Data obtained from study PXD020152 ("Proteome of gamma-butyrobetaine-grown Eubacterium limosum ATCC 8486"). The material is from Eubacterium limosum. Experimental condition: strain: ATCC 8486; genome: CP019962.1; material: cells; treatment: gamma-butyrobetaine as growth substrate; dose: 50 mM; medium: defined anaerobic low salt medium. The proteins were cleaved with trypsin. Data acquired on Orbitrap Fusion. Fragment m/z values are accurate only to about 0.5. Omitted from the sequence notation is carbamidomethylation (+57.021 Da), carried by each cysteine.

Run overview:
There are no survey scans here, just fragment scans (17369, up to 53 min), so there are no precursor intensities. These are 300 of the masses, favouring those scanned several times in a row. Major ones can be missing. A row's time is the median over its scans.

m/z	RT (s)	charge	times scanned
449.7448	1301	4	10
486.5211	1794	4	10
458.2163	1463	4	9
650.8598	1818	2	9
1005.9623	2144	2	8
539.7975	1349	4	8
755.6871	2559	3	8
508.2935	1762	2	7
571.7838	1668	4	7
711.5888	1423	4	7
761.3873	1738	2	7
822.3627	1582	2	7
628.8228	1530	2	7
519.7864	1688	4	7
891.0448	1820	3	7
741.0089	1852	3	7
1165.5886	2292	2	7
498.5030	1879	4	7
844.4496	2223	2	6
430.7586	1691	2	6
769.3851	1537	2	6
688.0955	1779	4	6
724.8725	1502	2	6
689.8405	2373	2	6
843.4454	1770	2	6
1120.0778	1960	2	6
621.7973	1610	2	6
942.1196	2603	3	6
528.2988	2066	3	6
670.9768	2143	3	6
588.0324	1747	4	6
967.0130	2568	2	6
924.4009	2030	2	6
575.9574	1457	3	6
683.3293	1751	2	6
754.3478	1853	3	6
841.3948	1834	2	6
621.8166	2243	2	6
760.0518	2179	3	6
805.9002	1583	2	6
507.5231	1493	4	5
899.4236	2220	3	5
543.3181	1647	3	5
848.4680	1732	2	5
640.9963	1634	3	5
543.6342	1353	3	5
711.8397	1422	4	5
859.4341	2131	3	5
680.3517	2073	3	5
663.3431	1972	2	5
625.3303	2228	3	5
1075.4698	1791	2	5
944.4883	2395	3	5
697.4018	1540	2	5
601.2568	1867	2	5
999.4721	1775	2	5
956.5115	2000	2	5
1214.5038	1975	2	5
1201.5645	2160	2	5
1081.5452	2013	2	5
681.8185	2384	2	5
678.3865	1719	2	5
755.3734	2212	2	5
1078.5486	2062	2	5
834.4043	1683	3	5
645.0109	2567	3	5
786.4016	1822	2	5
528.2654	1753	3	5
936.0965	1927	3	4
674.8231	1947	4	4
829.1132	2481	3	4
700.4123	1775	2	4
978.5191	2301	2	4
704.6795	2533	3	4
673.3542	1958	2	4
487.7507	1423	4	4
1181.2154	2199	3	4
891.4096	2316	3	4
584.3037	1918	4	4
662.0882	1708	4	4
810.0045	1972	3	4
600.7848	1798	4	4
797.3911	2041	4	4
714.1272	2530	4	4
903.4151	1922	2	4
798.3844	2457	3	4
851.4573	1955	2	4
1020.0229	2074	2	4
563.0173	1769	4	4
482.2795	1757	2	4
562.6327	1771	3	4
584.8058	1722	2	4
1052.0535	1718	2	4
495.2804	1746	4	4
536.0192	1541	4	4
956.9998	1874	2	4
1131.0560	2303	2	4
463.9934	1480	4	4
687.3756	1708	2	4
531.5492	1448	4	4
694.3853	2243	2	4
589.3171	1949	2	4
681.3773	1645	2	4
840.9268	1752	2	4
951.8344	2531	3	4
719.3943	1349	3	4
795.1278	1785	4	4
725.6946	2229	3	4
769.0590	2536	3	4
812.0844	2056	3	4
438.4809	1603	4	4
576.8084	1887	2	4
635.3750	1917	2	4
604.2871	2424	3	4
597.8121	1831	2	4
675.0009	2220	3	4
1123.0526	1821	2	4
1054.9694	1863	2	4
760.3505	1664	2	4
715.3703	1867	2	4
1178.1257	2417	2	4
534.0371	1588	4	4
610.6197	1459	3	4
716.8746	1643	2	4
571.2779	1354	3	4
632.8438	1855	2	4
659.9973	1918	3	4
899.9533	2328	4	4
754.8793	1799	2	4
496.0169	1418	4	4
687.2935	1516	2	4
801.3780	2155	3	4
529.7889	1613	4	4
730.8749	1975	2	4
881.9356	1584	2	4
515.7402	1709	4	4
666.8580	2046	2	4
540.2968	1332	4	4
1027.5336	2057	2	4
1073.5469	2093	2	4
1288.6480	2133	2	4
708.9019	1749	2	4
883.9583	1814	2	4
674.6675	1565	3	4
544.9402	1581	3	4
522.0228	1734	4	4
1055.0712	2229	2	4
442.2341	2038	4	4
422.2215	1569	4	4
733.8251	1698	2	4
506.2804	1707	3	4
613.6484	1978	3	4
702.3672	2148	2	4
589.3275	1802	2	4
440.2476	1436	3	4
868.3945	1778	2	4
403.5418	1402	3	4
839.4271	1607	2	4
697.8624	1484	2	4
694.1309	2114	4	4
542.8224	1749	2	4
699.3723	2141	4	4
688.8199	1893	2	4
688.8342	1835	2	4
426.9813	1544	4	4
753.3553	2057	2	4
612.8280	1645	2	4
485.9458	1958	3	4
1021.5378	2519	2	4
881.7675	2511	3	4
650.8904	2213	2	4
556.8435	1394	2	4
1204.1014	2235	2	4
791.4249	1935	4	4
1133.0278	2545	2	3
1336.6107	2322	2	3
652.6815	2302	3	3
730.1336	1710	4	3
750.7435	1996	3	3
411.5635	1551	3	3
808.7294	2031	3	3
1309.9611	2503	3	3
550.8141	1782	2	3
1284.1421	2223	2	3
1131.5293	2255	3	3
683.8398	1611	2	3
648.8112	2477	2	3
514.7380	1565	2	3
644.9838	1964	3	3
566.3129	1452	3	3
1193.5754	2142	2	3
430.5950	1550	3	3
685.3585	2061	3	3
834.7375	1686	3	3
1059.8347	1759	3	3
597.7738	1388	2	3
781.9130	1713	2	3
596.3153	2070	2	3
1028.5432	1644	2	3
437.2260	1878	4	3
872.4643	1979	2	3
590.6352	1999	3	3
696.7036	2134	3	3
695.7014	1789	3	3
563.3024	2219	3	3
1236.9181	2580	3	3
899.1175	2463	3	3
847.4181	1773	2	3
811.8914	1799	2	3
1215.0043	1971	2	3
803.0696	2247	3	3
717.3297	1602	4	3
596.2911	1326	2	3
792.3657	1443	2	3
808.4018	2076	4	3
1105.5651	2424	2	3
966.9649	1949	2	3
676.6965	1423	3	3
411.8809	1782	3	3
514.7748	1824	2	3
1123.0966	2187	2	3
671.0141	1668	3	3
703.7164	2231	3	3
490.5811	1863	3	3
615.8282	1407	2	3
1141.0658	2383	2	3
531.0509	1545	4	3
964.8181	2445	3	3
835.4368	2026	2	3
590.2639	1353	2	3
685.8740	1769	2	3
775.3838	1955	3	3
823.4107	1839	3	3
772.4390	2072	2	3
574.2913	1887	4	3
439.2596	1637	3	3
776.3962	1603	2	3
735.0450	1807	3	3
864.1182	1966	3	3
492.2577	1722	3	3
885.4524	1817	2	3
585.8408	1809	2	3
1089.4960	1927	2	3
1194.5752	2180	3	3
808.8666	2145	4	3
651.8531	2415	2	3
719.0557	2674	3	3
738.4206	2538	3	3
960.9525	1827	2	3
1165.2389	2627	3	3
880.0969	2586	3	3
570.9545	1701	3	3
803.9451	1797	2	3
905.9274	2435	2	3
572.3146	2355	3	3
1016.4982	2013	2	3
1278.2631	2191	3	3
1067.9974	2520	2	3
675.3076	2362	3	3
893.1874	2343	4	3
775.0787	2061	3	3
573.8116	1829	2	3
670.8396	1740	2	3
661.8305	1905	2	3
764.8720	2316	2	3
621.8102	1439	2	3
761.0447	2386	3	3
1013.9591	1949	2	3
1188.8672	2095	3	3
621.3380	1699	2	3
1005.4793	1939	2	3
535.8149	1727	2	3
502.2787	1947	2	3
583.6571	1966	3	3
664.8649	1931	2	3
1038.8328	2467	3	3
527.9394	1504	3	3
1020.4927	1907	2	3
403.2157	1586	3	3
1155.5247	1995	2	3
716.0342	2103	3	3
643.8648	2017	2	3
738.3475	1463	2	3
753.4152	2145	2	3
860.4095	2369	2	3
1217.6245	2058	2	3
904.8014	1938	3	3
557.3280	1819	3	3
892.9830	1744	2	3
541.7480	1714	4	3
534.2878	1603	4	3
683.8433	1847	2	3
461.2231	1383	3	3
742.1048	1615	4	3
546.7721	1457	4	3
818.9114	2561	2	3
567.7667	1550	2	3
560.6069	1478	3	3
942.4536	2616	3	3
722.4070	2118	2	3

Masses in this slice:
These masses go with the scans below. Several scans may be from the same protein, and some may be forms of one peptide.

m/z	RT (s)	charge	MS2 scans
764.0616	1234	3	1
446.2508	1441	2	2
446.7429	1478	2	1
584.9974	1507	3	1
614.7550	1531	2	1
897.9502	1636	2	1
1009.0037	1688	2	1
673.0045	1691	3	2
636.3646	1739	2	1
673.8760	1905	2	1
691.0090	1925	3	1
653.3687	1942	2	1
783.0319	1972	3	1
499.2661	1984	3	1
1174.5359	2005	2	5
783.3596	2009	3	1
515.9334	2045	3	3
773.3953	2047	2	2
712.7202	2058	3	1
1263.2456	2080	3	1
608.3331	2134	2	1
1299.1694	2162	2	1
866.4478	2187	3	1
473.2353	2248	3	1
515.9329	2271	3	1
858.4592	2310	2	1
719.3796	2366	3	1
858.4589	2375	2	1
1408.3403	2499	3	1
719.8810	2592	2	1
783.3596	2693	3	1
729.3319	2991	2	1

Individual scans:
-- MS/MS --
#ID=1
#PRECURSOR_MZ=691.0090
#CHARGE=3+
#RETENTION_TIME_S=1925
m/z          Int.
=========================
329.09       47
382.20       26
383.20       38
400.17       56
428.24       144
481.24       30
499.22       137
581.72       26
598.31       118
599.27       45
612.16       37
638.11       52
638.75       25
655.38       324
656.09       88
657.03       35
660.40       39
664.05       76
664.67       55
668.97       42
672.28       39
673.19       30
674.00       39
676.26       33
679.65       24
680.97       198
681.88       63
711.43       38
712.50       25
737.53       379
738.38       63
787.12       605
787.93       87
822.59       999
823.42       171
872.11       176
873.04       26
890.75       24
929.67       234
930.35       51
Peak assignments: y5 (660.40); y11^2 (680.97); y12^2 +I (737.53); y13^2 +V (787.12); y14^2 +A (822.59); y15^2 +V (872.11); y16^2 +D (929.67); b4 (329.09); b5 +V (428.24); b6 +A (499.22); b7 +V (598.31); b8 +I (711.43); b6-H2O (481.24); a5 (400.17); b7 13C (599.27)
Peptide: GGVDVAVIPDEMVEAERER, 90%
Protein: Aldolase (B2M23_01215, A0AAC9QRK9)

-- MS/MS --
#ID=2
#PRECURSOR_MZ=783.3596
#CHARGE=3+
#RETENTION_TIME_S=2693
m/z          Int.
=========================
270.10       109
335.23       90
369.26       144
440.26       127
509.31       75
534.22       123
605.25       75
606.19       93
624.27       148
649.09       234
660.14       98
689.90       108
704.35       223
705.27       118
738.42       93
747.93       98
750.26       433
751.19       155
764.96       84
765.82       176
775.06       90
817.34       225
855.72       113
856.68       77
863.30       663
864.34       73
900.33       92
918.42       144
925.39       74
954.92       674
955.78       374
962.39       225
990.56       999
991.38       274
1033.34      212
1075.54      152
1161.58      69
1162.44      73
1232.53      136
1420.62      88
Peak assignments: y4 (509.31); y5 +D (624.27); y7 +DW (925.39); y11^2 (689.90); y14^2 +N(+0.98)GC (855.72); y16^2 +PT (954.92); y17^2 +A (990.56); b3 +GLV (270.10); b4 +V (369.26); b5 +A (440.26); b11^2 (534.22); b16^2 (863.30); y5-H2O (606.19)
Peptide: GLVVAPTN(+0.98)GCPNLEDWDGNYR, 80% / GLVVAPTNGCPN(+0.98)LEDWDGNYR, 5%
These differ only in where the modification sits.
Protein: Trimethylamine methyltransferase (B2M23_02255, A0AAC9QRJ9)

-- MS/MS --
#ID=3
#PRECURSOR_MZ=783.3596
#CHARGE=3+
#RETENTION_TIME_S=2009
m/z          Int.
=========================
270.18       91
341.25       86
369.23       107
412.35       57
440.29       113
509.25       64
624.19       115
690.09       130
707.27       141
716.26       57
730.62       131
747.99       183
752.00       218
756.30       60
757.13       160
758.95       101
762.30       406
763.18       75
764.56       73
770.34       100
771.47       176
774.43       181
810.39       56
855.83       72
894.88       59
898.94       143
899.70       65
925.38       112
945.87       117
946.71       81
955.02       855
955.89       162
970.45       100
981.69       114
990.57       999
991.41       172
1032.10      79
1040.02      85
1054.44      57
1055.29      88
Peak assignments: y4 (509.25); y5 +D (624.19); y7 +DW (925.38); y8 +E (1054.44); y11^2 +PNL (690.09); y14^2 +N(+0.98)GC (855.83); y16^2 +PT (955.02); y17^2 +A (990.57); y18^2 +V (1040.02); b3 +GLV (270.18); b4 +V (369.23); b5 +A (440.29); b10 (970.45); y16-H2O^2 (945.87); a4 (341.25); a5 (412.35)
Peptide: GLVVAPTN(+0.98)GCPNLEDWDGNYR, 70% / GLVVAPTNGCPN(+0.98)LEDWDGNYR, 30%
These differ only in where the modification sits.
Protein: Trimethylamine methyltransferase (B2M23_02255, A0AAC9QRJ9)

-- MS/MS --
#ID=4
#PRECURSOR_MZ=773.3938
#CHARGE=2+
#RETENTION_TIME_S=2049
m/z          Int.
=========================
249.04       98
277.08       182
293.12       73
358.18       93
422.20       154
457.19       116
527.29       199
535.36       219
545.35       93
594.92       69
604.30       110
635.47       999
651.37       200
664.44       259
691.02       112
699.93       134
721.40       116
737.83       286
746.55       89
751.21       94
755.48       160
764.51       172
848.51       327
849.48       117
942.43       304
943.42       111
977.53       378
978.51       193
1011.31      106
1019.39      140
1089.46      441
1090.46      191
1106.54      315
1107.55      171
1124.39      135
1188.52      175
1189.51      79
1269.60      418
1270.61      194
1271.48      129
Peak assignments: y3 +FKK (422.20); y4 +L (535.36); y5 +E (664.44); y7 +AL (848.51); y8 +E (977.53); y9 +E (1106.54); y10 +Y (1269.60); y10^2 (635.47); y11^2 +E (699.93); b2 +FE (277.08); b8 (1011.31); b9 +L (1124.39); b6-H2O (751.21); a2 (249.04); precursor-H2O^2 (764.51); y7 13C (849.48); y8 13C (978.51); y9 13C (1107.55); y10 13C (1270.61)
Peptide: FEYEEALELFKK, 99%
Protein: Trimethylamine methyltransferase (B2M23_02255, A0AAC9QRJ9)

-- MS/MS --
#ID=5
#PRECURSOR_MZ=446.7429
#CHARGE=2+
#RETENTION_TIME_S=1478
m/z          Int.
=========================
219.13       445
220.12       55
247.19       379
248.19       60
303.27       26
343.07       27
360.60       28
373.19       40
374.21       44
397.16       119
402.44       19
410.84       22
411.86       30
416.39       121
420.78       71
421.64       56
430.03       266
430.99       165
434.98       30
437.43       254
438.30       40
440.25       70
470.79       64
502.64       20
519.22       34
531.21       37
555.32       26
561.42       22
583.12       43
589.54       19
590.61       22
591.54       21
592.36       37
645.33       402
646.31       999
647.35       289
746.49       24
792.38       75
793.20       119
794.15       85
Peak assignments: y3 +GVK (303.27); y5 +EV (531.21); y6 +N(+0.98) (646.31); y7 +F (793.20); y7^2 (397.16); b2 +VF (247.19); b7 (746.49); a2 (219.13); precursor-H2O^2 (437.43)
Peptide: VFN(+0.98)EVGVK, 98%
Protein: Trimethylamine methyltransferase (B2M23_02255, A0AAC9QRJ9)

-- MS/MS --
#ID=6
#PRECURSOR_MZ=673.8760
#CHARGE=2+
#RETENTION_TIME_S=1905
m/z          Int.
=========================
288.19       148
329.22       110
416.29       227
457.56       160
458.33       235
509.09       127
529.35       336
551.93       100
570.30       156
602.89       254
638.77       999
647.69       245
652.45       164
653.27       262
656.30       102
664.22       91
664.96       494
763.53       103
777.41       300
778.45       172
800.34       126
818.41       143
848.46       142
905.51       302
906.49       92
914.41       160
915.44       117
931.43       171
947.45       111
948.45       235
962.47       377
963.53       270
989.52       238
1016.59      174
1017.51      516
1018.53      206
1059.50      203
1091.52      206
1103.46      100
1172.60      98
Peak assignments: y2 +IR (288.19); y3 +Q (416.29); y4 +L (529.35); y6 +TF (777.41); y7 +A (848.46); y8 +G (905.51); y9 +G (962.47); y10 +E (1091.52); y11^2 +I (602.89); y12^2 +A (638.77); b7 (570.30); b9 +TF (818.41); b10 +L (931.43); b11 +Q (1059.50); b12 +I (1172.60); b8-H2O (653.27); b9-H2O (800.34); precursor-H2O^2 (664.96); y6 13C (778.45); y8 13C (906.49); y9 13C (963.53)
Peptide: AAIEGGATFLQIR, 99%
Protein: Thiamine-phosphate synthase (thiE, A0ABT5UP36)

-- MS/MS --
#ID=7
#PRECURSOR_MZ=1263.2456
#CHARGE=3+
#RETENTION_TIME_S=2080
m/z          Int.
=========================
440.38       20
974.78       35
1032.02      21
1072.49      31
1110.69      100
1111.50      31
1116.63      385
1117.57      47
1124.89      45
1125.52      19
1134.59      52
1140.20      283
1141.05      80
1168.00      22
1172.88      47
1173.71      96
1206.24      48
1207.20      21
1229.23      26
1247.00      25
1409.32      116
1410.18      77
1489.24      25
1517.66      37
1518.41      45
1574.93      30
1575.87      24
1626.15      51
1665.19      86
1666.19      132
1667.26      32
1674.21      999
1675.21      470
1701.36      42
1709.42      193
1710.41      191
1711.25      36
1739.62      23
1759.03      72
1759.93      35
Peak assignments: y16^2 (974.78); y17^2 +D (1032.02); y18^2 +W (1124.89); y20^2 +ED (1247.00); y23^2 +PNL (1409.32); y24^2 +C (1489.24); y25^2 +G (1517.66); y26^2 +N (1574.93); y28^2 +PT (1674.21); y29^2 +A (1709.42); y29^3 (1140.20); b5 (440.38); b22^2 (1229.23); y19-H2O^2 (1173.71); y28^3 or y18-NH3^2 (1116.63)
Peptide: GLVVAPTNGCPNLEDWDGNYRQTNADDLENFYK with an M+2 precursor, 80% / GLVVAPTN(+0.98)GCPNLEDWDGNYRQTNADDLENFYK with an M+1 precursor, 5%
A deamidated peptide is hard to tell from a heavier isotope of the unmodified one.
Protein: Trimethylamine methyltransferase (B2M23_02255, A0AAC9QRJ9)

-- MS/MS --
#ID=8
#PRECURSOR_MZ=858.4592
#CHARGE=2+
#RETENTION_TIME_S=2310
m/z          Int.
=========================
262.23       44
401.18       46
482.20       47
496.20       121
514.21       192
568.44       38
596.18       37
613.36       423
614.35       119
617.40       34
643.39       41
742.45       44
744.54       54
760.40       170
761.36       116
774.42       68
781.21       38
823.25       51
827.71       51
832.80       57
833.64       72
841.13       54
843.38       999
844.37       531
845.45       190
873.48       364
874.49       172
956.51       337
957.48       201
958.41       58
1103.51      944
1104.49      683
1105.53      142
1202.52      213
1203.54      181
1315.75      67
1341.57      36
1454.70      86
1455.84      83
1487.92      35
Peak assignments: y2 +N(+0.98)K (262.23); y5 +ELL (617.40); y7 +PE (843.38); y8 +I (956.51); y9 +F (1103.51); y10 +V (1202.52); y11 +L (1315.75); y13 +GD (1487.92); y13^2 (744.54); b4 (401.18); b5 +L (514.21); b6 +V (613.36); b7 +F (760.40); b8 +I (873.48); b12 (1341.57); b13 +L (1454.70); b5-H2O (496.20); b7-H2O (742.45); b6 13C (614.35); y7 13C (844.37); b8 13C (874.49); y8 13C (957.48); y9 13C (1104.49); y10 13C (1203.54); b13 13C (1455.84)
Peptide: VEGDLVFIPEELLN(+0.98)K, 98%
Protein: Trimethylamine methyltransferase (B2M23_02255, A0AAC9QRJ9)

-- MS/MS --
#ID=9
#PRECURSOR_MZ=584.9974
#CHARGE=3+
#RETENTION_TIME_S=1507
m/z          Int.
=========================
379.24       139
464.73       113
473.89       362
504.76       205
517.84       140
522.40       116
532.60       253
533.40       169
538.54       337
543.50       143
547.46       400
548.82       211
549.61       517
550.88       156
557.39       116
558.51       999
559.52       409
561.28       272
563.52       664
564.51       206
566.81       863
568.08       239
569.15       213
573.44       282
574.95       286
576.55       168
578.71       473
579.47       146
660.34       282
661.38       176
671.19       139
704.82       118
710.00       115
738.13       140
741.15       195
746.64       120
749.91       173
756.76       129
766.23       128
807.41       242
Peak assignments: y5 (561.28); y6 +V (660.34); y7 +F (807.41); b4 (379.24); b10^2 (473.89); b11^2 +F (547.46); y9^2 or y14^3 (504.76)
Peptide: AGLHAKPASLFVQTANK, 90%
Protein: HPr family phosphocarrier protein (B2M23_14840, A0A1H0I492)

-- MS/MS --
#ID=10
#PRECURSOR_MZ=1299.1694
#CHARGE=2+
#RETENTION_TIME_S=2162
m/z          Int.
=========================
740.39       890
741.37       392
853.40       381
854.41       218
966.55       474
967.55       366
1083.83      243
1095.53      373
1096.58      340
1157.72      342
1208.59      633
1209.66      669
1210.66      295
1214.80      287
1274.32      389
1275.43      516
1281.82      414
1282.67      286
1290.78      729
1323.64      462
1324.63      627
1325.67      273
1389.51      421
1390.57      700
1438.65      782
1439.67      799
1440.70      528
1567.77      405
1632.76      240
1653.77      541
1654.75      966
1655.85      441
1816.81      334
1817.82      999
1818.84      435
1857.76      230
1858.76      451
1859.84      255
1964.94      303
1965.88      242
Peak assignments: y6 (740.39); y7 +I (853.40); y8 +L (966.55); y9 +E (1095.53); y10 +I (1208.59); y11 +D (1323.64); y12 +D (1438.65); y14 +SK (1653.77); y15 +Y (1816.81); y18^2 +TTF (1083.83); b12 (1389.51); b16 (1857.76); y6 13C (741.37); y7 13C (854.41); y8 13C (967.55); y12 13C (1439.67)
Peptide: GNLFTTFYSKDDIELIHESVLR, 90%
Protein: Trimethylamine methyltransferase (B2M23_02255, A0AAC9QRJ9)

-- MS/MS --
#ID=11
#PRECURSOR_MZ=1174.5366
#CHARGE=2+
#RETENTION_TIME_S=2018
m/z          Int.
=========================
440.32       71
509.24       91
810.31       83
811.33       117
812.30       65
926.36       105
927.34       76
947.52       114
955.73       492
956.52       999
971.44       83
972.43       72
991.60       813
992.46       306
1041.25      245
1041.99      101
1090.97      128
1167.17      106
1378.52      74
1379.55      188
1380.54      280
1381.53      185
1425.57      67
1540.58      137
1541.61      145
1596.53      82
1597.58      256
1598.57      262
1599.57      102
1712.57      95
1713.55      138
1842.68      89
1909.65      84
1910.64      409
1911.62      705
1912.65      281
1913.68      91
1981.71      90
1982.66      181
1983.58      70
Peak assignments: y4 (509.24); y6 +WD (810.31); y11 (1379.55); y13 +GC (1596.53); b5 (440.32)
Peptide: GLVVAPTNGCPN(+0.98)LEDWDGNYR, 40% / GLVVAPTNGCPNLEDWDGN(+0.98)YR, 15% / GLVVAPTN(+0.98)GCPNLEDWDGNYR, 5%
These differ only in where the modification sits.
Protein: Trimethylamine methyltransferase (B2M23_02255, A0AAC9QRJ9), if the peptide is right

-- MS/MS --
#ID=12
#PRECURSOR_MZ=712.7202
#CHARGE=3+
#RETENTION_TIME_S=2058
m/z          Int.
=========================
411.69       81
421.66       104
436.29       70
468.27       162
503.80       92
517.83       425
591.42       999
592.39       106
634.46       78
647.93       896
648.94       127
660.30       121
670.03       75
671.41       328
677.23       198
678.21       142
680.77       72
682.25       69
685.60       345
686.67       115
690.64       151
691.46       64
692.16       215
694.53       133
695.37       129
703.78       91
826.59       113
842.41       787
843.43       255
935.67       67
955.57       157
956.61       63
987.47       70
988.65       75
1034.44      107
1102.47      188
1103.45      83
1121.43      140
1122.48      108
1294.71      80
Peak assignments: y7 (842.41); y7^2 (421.66); y8 +I (955.57); y9 +F (1102.47); b8^2 (411.69); b9^2 +L (468.27); b10 +V (1034.44); b10^2 (517.83); b11^2 +F (591.42); b12 +I (1294.71); b12^2 (647.93); y7 13C (843.43); y8 13C (956.61); y9 13C (1103.45)
Peptide: HGARVEGDLVFIPEELLNK, 90%
Protein: Trimethylamine methyltransferase (B2M23_02255, A0AAC9QRJ9)

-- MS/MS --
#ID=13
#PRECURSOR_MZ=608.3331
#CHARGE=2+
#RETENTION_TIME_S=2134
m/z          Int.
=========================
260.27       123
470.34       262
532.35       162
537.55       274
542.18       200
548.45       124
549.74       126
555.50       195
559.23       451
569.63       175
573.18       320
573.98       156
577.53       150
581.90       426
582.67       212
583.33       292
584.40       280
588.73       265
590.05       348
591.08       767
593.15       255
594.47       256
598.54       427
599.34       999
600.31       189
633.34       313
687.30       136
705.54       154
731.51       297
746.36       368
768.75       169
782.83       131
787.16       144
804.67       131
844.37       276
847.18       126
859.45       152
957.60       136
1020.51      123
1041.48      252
Peak assignments: y4 (532.35); y5 +T (633.34); y6 +L (746.36); y7 +L (859.45); b5 (470.34); b6 +L (583.33); b10 (1041.48); precursor-H2O^2 (599.34)
Peptide: DVAALLTDELR, 99%
Protein: DNA repair protein RadC (radC, A0AAC9QU03)

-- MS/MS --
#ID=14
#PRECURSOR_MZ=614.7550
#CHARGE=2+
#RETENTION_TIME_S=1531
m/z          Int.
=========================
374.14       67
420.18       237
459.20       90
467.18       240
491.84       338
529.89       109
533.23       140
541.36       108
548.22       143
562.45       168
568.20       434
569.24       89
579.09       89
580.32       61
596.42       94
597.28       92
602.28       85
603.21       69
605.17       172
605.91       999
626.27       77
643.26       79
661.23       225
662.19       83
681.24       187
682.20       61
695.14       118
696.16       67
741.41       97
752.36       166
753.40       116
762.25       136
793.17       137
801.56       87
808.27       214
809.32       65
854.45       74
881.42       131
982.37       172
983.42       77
Peak assignments: y3 +CCK (467.18); y4 +T (568.20); y5 +L (681.24); y6 +A (752.36); y7 +E (881.42); y8 +T (982.37); y8^2 (491.84); b5 (548.22); b6 +L (661.23); b7 +T (762.25); b4-H2O (459.20); b6-H2O (643.26); precursor-H2O^2 (605.91); y4 13C (569.24); b6 13C (662.19); y5 13C (682.20); y8 13C (983.42)
Peptide: DMTEALTCCK, 99%
Protein: Aldolase (B2M23_01215, A0AAC9QRK9)

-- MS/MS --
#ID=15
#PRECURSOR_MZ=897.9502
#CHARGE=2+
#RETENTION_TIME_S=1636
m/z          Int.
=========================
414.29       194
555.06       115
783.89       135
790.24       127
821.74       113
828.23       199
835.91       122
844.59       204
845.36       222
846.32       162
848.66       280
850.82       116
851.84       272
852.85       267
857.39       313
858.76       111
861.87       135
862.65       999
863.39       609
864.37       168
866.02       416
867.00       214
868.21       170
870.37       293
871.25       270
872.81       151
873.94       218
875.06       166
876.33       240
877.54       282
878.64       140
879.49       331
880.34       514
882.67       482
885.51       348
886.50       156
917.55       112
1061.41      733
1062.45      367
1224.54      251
Peak assignments: y6 (790.24); y7 +S (877.54); y9 +PS (1061.41); y10 +Y (1224.54); y13^2 +GVW (783.89); y14^2 +E (848.66); y7 13C (878.64); y9 13C (1062.45)
Peptide: VEGVWYPSSEVHIHR, 90%
Protein: Aldolase (B2M23_01215, A0AAC9QRK9)

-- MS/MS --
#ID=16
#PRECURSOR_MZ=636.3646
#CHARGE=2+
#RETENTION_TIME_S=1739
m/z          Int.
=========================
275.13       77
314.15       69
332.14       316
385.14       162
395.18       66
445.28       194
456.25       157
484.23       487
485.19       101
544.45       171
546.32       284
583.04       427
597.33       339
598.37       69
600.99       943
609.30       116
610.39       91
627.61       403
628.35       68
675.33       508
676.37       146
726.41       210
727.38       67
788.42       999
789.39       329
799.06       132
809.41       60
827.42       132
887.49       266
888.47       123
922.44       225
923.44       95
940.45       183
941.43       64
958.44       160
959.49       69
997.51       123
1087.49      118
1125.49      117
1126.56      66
Peak assignments: y2 +QK (275.13); y3 +G (332.14); y4 +I (445.28); y5 +T (546.32); y6 +E (675.33); y7 +I (788.42); y7^2 (395.18); y8 +V (887.49); y9 +A (958.44); y10 +E (1087.49); y10^2 (544.45); b4 (385.14); b5 +V (484.23); b6 +I (597.33); b7 +E (726.41); b8 +T (827.42); b9 +I (940.45); b10 +G (997.51); b11 +Q (1125.49); b8-H2O (809.41); b9-H2O (922.44); a5 (456.25); precursor-H2O^2 (627.61); precursor-NH3^2 (628.35); b5 13C (485.19); b6 13C (598.37); y6 13C (676.37); b7 13C (727.38); y7 13C (789.39); y8 13C (888.47); b9-H2O 13C (923.44); y9 13C (959.49); b11 13C (1126.56)
Peptide: LAEAVIETIGQK, 99%
Protein: Aldolase (B2M23_01215, A0AAC9QRK9)

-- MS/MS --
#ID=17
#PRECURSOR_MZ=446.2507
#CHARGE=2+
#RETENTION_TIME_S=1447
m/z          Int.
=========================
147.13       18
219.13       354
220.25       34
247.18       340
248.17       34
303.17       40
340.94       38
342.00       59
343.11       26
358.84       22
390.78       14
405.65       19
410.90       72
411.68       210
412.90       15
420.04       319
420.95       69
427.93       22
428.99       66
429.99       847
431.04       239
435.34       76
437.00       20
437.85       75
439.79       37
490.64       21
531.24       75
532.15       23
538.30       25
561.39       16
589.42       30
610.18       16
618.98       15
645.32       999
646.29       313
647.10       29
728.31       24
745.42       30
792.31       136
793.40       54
Against scan 5, the neutral mass is about 0.98 Da lighter. Shared peaks include that scan's b2, y3 and y5.
Peak assignments: y1 +K (147.13); y3 +GV (303.17); y5 +EV (531.24); y6 +N (645.32); y7 +F (792.31); b2 +VF (247.18); b5 +NEV (589.42); b7 +GV (745.42); b7-NH3 (728.31); a2 (219.13); y5 13C (532.15); y7 13C (793.40)
Peptide: VFNEVGVK, 99%
Protein: Trimethylamine methyltransferase (B2M23_02255, A0AAC9QRJ9)

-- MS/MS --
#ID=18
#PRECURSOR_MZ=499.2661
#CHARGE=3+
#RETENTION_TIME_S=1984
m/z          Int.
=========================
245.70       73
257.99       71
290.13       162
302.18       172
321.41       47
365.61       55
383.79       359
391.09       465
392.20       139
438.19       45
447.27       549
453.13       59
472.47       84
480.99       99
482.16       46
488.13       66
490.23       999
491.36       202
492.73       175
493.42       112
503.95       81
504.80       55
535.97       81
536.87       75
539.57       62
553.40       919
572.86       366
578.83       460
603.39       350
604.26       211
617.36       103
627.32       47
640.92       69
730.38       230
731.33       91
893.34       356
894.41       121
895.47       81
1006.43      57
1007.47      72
Peak assignments: y2 +DR (290.13); y3 +T (391.09); y4 +V (490.23); y4^2 (245.70); y5 +I (603.39); y5^2 (302.18); y6^2 +Y (383.79); b2 +KE (257.99); b5 +DML (617.36); b6 +L (730.38); b6^2 (365.61); b7 +Y (893.34); b7^2 (447.27); b8 +I (1006.43); b8^2 (503.95); b9^2 +V (553.40); b7-H2O^2 (438.19); precursor-H2O^3 (493.42); y3 13C (392.20); y4 13C (491.36); b6 13C (731.33); b7 13C (894.41)
Peptide: KEDMLLYIVTDR, 99%
Protein: Thiamine-phosphate synthase (thiE, A0ABT5UP36)

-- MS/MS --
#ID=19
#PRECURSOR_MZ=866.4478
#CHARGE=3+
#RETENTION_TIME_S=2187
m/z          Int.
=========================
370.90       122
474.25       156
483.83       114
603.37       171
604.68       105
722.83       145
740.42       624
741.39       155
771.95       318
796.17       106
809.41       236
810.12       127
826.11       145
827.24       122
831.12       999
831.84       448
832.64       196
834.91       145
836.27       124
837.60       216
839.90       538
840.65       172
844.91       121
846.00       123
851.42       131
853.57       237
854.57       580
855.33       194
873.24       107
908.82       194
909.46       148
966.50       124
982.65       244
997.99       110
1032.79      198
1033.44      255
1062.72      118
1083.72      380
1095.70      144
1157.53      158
Same neutral mass as scan 10, in a different charge state and at about the same time. The peaks in common include scan 10's y6, y7, y8, y9 and y18^2.
Peak assignments: y4 (474.25); y5 +E (603.37); y6 +H (740.42); y6^2 (370.90); y7 +I (853.57); y8 +L (966.50); y8^2 (483.83); y9 +E (1095.70); y15^2 (909.46); y16^2 +F (982.65); y17^2 +T (1033.44); y18^2 +T (1083.72); y18^3 (722.83); y19^2 +F (1157.53); y19^3 (771.95); b15^2 (873.24); b17^2 +IH (997.99); b18^2 +E (1062.72); y6 13C (741.39)
Peptide: GNLFTTFYSKDDIELIHESVLR, 99%
Protein: Trimethylamine methyltransferase (B2M23_02255, A0AAC9QRJ9)

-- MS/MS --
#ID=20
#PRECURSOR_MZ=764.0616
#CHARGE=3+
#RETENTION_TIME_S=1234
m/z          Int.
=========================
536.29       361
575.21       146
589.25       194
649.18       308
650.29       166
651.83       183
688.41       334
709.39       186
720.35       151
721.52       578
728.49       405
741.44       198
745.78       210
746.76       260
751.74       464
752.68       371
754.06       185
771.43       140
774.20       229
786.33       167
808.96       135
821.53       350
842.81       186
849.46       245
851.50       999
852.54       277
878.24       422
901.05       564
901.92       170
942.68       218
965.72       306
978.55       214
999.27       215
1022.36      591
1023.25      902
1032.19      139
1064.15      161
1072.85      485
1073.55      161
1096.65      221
Peak assignments: y4 (536.29); y6 +AL (720.35); y7 +E (849.46); y8 +E (978.55); y11^2 +FEY (709.39); y14^2 +GVK (851.50); y15^2 +V (901.05); y16^2 +E (965.72); y17^2 +N (1022.36); b5 (589.25); b10^2 (575.21); b12^2 +YE (721.52); b13^2 +E (786.33); b14^2 +A (821.53); b15^2 +L (878.24); b16^2 +E (942.68); b17^2 +L (999.27); b18^2 +F (1072.85)
Peptide: VFNEVGVKFEYEEALELFK, 99%
Protein: Trimethylamine methyltransferase (B2M23_02255, A0AAC9QRJ9)

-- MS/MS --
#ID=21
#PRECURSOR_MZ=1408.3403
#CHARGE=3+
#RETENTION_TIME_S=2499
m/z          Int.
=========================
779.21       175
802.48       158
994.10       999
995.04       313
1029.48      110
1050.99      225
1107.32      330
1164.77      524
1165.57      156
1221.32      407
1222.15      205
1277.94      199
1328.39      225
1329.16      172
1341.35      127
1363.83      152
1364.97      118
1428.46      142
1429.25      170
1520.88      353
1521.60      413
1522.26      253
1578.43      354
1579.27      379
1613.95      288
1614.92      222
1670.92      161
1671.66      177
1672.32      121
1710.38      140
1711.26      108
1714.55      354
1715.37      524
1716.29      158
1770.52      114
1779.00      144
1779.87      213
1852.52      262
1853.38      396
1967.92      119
Peak assignments: no assignments
Peptide: none found

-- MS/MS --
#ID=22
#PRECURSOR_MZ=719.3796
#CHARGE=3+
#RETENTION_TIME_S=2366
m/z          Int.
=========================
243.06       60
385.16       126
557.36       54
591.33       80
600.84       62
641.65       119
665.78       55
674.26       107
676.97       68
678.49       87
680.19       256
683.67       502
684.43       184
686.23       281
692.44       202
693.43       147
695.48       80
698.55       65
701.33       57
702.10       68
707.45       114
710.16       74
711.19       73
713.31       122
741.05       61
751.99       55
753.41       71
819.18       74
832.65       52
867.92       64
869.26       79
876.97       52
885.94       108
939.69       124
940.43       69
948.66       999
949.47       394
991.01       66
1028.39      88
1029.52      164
Peak assignments: no assignments
Peptide: unidentified

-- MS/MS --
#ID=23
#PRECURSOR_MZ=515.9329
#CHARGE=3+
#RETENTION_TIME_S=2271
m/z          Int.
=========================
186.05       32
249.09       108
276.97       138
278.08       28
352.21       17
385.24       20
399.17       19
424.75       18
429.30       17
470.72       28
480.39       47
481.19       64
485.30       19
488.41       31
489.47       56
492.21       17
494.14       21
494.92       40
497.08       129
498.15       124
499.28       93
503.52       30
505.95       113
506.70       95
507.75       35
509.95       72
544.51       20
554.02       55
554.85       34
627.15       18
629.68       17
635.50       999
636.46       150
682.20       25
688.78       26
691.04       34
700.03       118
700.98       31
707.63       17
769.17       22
The same neutral mass as scan 4, at another charge, but 4 min later. The peaks in common include that scan's b2, y10^2 and y11^2.
Peak assignments: y8^2 (489.47); y10^2 +YE (635.50); y11^2 +E (700.03); b2 +FE (276.97); b6 (769.17); b8^2 +LE (506.70); b8-H2O^2 (497.08); a2 (249.09)
Peptide: FEYEEALELFKK, 99%
Protein: Trimethylamine methyltransferase (B2M23_02255, A0AAC9QRJ9)

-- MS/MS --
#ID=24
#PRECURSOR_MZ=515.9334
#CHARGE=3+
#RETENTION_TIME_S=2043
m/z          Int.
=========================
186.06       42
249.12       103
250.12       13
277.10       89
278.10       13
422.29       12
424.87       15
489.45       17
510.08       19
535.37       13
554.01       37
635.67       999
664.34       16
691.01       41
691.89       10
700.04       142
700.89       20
The same precursor as scan 23, but 4 min earlier. Recurring here: that scan's b2, y10^2 and y11^2.
Peak assignments: y10^2 (635.67); y11^2 +E (700.04); b2 +FE (277.10); y11-H2O^2 (691.01); a2 (249.12)
Peptide: FEYEEALELFKK, 99%
Protein: Trimethylamine methyltransferase (B2M23_02255, A0AAC9QRJ9)

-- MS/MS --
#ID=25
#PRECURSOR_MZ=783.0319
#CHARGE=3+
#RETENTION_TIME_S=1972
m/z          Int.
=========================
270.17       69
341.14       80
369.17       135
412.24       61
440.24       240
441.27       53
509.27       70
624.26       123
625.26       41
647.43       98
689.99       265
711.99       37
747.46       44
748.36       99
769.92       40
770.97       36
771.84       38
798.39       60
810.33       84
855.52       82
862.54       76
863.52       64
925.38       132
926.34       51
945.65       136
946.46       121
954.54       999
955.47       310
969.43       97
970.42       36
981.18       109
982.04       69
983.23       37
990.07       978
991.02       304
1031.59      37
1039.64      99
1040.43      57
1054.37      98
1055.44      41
Peak assignments: y4 (509.27); y5 +D (624.26); y6 +W (810.33); y7 +D (925.38); y8 +E (1054.37); y11^2 +PNL (689.99); y13^2 +GC (798.39); y14^2 +N (855.52); y16^2 +PT (954.54); y17^2 +A (990.07); y18^2 +V (1039.64); b3 +GLV (270.17); b4 +V (369.17); b5 +A (440.24); b10 (969.43); b13^2 +PNL (647.43); b14^2 +E (711.99); b16^2 +DW (862.54); a4 (341.14); a5 (412.24); b5 13C (441.27); y5 13C (625.26); y7 13C (926.34); b10 13C (970.42); y8 13C (1055.44)
Peptide: GLVVAPTNGCPNLEDWDGNYR, 99%
Protein: Trimethylamine methyltransferase (B2M23_02255, A0AAC9QRJ9)

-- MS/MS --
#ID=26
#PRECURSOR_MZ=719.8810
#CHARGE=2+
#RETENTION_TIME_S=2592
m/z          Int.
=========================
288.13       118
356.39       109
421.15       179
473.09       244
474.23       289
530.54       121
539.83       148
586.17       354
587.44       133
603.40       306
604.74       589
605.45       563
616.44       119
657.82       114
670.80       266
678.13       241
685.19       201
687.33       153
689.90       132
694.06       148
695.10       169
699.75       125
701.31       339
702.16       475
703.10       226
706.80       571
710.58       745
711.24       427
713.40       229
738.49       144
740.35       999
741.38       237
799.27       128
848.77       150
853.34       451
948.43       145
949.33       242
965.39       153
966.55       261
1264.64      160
Compared with scan 19, this peptide measures about 1158.57 Da lighter. Shared peaks include scan 19's y4, y5, y6, y7 and y8.
Peak assignments: y2 +LR (288.13); y4 +SV (474.23); y5 +E (603.40); y6 +H (740.35); y7 +I (853.34); y8 +L (966.55); y10^2 +IE (604.74); b4 (473.09); b5 +L (586.17); b8 +IHE (965.39); b11 +SVL (1264.64); precursor-H2O^2 (710.58); y6 13C (741.38)
Peptide: DDIELIHESVLR, 99%
Protein: Trimethylamine methyltransferase (B2M23_02255, A0AAC9QRJ9)

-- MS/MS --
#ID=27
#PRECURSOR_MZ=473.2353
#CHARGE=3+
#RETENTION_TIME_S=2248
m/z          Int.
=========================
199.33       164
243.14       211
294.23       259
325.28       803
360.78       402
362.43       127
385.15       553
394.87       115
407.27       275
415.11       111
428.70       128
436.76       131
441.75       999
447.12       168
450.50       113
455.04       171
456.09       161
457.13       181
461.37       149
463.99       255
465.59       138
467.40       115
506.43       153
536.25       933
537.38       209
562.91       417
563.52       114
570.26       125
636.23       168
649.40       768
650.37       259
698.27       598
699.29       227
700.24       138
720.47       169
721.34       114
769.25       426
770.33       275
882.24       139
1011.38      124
Relative to scan 4, this peptide measures about 128.09 Da lighter. The peaks in common include that scan's b8. Moved by the same mass: scan 4's y3 to 294.23 (y2 here), y4 to 407.27 (y3 here), y5 to 536.25 (y4 here), y7 to 720.47 (y6 here).
Peak assignments: y2 +FK (294.23); y3 +L (407.27); y4 +E (536.25); y5 +L (649.40); y5^2 (325.28); y6 +A (720.47); y6^2 (360.78); b5 (698.27); b6 +A (769.25); b6^2 (385.15); b7 +L (882.24); b7^2 (441.75); b8 +E (1011.38); b8^2 (506.43); b9^2 +L (562.91); b10^2 or y10^2 (636.23); precursor-H2O^3 (467.40); y4 13C (537.38); y5 13C (650.37); b5 13C (699.29); b6 13C (770.33)
Peptide: FEYEEALELFK, 99%
Protein: Trimethylamine methyltransferase (B2M23_02255, A0AAC9QRJ9)

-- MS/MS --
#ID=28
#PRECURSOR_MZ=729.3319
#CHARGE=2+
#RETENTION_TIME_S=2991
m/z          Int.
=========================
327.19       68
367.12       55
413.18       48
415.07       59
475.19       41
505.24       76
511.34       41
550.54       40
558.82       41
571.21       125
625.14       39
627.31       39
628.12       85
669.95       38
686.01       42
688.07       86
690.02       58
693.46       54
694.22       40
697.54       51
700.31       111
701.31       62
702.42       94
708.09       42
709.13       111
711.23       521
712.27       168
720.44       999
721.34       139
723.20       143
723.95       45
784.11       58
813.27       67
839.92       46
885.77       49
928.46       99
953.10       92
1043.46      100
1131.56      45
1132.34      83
Peak assignments: y4 (571.21); y5 +E (700.31); y6 +L (813.27); y7 +D (928.46); y8 +D (1043.46); b4 (415.07); b3-NH3 (327.19); b6-H2O (627.31); b6-NH3 (628.12); b10-NH3 (1131.56); precursor-H2O^2 (720.44); y5 13C (701.31)
Peptide: QTNADDLENFYK, 90%
Protein: Trimethylamine methyltransferase (B2M23_02255, A0AAC9QRJ9)

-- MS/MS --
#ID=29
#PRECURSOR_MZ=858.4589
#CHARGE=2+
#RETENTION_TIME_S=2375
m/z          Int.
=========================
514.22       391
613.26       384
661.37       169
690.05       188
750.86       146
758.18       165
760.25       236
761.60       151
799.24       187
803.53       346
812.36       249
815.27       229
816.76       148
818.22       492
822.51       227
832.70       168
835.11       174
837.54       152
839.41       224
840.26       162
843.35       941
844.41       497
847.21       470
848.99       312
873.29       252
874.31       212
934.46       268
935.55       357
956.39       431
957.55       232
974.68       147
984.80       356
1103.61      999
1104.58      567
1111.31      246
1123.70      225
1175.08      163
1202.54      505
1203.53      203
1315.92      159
Same precursor as scan 8. The peaks in common include that scan's b5, b6, b7, b8, y7, y8, y9 and y10.
Peak assignments: y7 (843.35); y8 +I (956.39); y9 +F (1103.61); y10 +V (1202.54); b5 (514.22); b6 +V (613.26); b7 +F (760.25); b8 +I (873.29); y7 13C (844.41); y8 13C (957.55); y9 13C (1104.58); y10 13C (1203.53)
Peptide: VEGDLVFIPEELLN(+0.98)K, 80%
Protein: Trimethylamine methyltransferase (B2M23_02255, A0AAC9QRJ9), if the peptide is right

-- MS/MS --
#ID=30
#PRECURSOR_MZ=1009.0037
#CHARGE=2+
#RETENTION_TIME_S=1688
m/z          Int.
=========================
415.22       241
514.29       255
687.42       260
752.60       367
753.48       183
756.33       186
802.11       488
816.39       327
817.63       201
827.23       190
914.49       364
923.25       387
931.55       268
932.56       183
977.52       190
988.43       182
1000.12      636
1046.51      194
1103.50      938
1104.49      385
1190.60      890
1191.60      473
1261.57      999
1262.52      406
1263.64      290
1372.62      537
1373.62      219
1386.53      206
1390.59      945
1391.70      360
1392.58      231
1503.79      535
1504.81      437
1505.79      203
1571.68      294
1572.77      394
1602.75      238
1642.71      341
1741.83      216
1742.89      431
Peak assignments: y6 (687.42); y7 +E (816.39); y8 +D (931.55); y9 +D (1046.51); y10 +G (1103.50); y11 +S (1190.60); y12 +A (1261.57); y13 +E (1390.59); y14 +I (1503.79); y14^2 (752.60); y15 +V (1602.75); y15^2 (802.11); y17^2 +EI (923.25); b4 (415.22); b5 +V (514.29); b7 +IE (756.33); b8 +A (827.23); b9 +S (914.49); b15 (1571.68); b16 +A (1642.71); b17 +V (1741.83); precursor-H2O^2 (1000.12); y8 13C (932.56); y10 13C (1104.49); y11 13C (1191.60); y12 13C (1262.52); y13 13C (1391.70); y14 13C (1504.81)
Peptide: GDEIVIEASGDDEKLAVEK, 99%
Protein: HPr family phosphocarrier protein (B2M23_14840, A0A1H0I492)

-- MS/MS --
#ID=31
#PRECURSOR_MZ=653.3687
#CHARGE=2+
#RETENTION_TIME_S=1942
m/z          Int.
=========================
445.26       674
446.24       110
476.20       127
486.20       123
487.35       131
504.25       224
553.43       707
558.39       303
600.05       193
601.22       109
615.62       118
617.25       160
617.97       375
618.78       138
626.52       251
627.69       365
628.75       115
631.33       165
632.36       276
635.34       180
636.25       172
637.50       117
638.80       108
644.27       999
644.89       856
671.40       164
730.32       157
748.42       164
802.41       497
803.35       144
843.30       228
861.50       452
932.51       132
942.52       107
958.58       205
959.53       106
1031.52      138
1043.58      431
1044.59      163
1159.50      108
Peak assignments: y4 (445.26); y5 +L (558.39); y6 +I (671.40); y7 +M (802.41); y9 +GV (958.58); y10^2 +M(+15.99) (553.43); b5 (504.25); b6 +M (635.34); b7 +I (748.42); b8 +L (861.50); b9 +A (932.51); b10 +V (1031.52); b11 +Q (1159.50); b5-H2O (486.20); b6-H2O (617.25); b7-H2O (730.32); a5 (476.20); precursor-H2O^2 (644.27); y4 13C (446.24); y7 13C (803.35); y9 13C (959.53)
Peptide: SIM(+15.99)GVMILAVQK, 99%
Protein: HPr family phosphocarrier protein (B2M23_14840, A0A1H0I492)

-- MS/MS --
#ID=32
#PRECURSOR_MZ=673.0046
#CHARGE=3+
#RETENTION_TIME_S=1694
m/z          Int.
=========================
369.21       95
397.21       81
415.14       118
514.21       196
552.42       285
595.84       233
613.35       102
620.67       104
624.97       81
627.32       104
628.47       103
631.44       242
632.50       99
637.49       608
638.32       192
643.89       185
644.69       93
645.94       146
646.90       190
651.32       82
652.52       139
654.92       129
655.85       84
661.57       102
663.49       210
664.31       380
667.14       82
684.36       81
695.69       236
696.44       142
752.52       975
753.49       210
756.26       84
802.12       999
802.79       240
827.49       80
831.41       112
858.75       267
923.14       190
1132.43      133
The same neutral mass as scan 30, in a different charge state and at about the same time. The peaks in common include scan 30's b4, b5, b7, b8, y14^2, y15^2 and y17^2.
Peak assignments: y10^2 (552.42); y11^2 +S (595.84); y12^2 +A (631.44); y13^2 +E (695.69); y14^2 +I (752.52); y15^2 +V (802.12); y16^2 +I (858.75); y17^2 +E (923.14); b4 (415.14); b5 +V (514.21); b6 +I (627.32); b7 +E (756.26); b8 +A (827.49); b4-H2O (397.21); precursor-H2O^3 (667.14)
Peptide: GDEIVIEASGDDEKLAVEK, 90%
Protein: HPr family phosphocarrier protein (B2M23_14840, A0A1H0I492)

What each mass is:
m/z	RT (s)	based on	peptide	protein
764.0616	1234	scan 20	VFNEVGVKFEYEEALELFK	Trimethylamine methyltransferase (A0AAC9QRJ9)
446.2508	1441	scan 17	VFNEVGVK	Trimethylamine methyltransferase (A0AAC9QRJ9)
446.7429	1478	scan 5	VFN(+0.98)EVGVK	Trimethylamine methyltransferase (A0AAC9QRJ9)
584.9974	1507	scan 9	AGLHAKPASLFVQTANK	HPr family phosphocarrier protein (A0A1H0I492)
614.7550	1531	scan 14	DMTEALTCCK	Aldolase (A0AAC9QRK9)
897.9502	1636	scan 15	VEGVWYPSSEVHIHR	Aldolase (A0AAC9QRK9)
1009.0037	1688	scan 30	GDEIVIEASGDDEKLAVEK	HPr family phosphocarrier protein (A0A1H0I492)
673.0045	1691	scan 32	GDEIVIEASGDDEKLAVEK	HPr family phosphocarrier protein (A0A1H0I492)
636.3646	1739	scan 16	LAEAVIETIGQK	Aldolase (A0AAC9QRK9)
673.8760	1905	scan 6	AAIEGGATFLQIR	thiE
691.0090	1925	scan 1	GGVDVAVIPDEMVEAERER	Aldolase (A0AAC9QRK9)
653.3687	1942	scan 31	SIM(+15.99)GVMILAVQK	HPr family phosphocarrier protein (A0A1H0I492)
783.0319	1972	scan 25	GLVVAPTNGCPNLEDWDGNYR	Trimethylamine methyltransferase (A0AAC9QRJ9)
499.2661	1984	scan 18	KEDMLLYIVTDR	thiE
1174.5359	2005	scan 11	GLVVAPTNGCPN(+0.98)LEDWDGNYR (only a guess)	Trimethylamine methyltransferase (A0AAC9QRJ9), if the peptide is right
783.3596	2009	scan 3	GLVVAPTN(+0.98)GCPNLEDWDGNYR (site uncertain)	Trimethylamine methyltransferase (A0AAC9QRJ9)
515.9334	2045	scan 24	FEYEEALELFKK	Trimethylamine methyltransferase (A0AAC9QRJ9)
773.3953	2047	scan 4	FEYEEALELFKK	Trimethylamine methyltransferase (A0AAC9QRJ9)
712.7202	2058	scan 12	HGARVEGDLVFIPEELLNK	Trimethylamine methyltransferase (A0AAC9QRJ9)
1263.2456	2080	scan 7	GLVVAPTNGCPNLEDWDGNYRQTNADDLENFYK with an M+2 precursor (uncertain)	Trimethylamine methyltransferase (A0AAC9QRJ9)
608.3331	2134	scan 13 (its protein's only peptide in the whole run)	DVAALLTDELR	radC (rests on one peptide)
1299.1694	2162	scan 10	GNLFTTFYSKDDIELIHESVLR	Trimethylamine methyltransferase (A0AAC9QRJ9)
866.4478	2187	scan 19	GNLFTTFYSKDDIELIHESVLR	Trimethylamine methyltransferase (A0AAC9QRJ9)
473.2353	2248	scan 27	FEYEEALELFK	Trimethylamine methyltransferase (A0AAC9QRJ9)
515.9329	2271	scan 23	FEYEEALELFKK	Trimethylamine methyltransferase (A0AAC9QRJ9)
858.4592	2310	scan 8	VEGDLVFIPEELLN(+0.98)K	Trimethylamine methyltransferase (A0AAC9QRJ9)
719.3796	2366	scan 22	unassigned	-
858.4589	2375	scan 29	VEGDLVFIPEELLN(+0.98)K (uncertain)	Trimethylamine methyltransferase (A0AAC9QRJ9), if the peptide is right
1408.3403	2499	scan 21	unassigned	-
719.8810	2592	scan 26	DDIELIHESVLR	Trimethylamine methyltransferase (A0AAC9QRJ9)
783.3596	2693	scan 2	GLVVAPTN(+0.98)GCPNLEDWDGNYR (site uncertain)	Trimethylamine methyltransferase (A0AAC9QRJ9)
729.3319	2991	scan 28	QTNADDLENFYK	Trimethylamine methyltransferase (A0AAC9QRJ9)

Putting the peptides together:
- Scans 1, 14, 15 and 16: 4 peptides of Aldolase (B2M23_01215, A0AAC9QRK9). These scans cover residues 66-80, 140-151, 167-176 and 190-208 of its 220 residues.
- Scans 2, 3, 4, 5, 7, 8, 10, 12, 17, 19, 20, 23, 24, 25, 26, 27 and 28: 11 peptides of Trimethylamine methyltransferase (B2M23_02255, A0AAC9QRJ9). These scans cover residues 4-64 and 89-121 of its 484 residues. Scans 11 and 29 may belong here too.
- Scans 6 and 18: 2 peptides of Thiamine-phosphate synthase (thiE, A0ABT5UP36). These scans cover residues 7-18 and 32-44 of its 217 residues.
- Scans 9, 30, 31 and 32: 3 peptides of HPr family phosphocarrier protein (B2M23_14840, A0A1H0I492). These scans cover residues 12-28 and 46-76 of its 91 residues.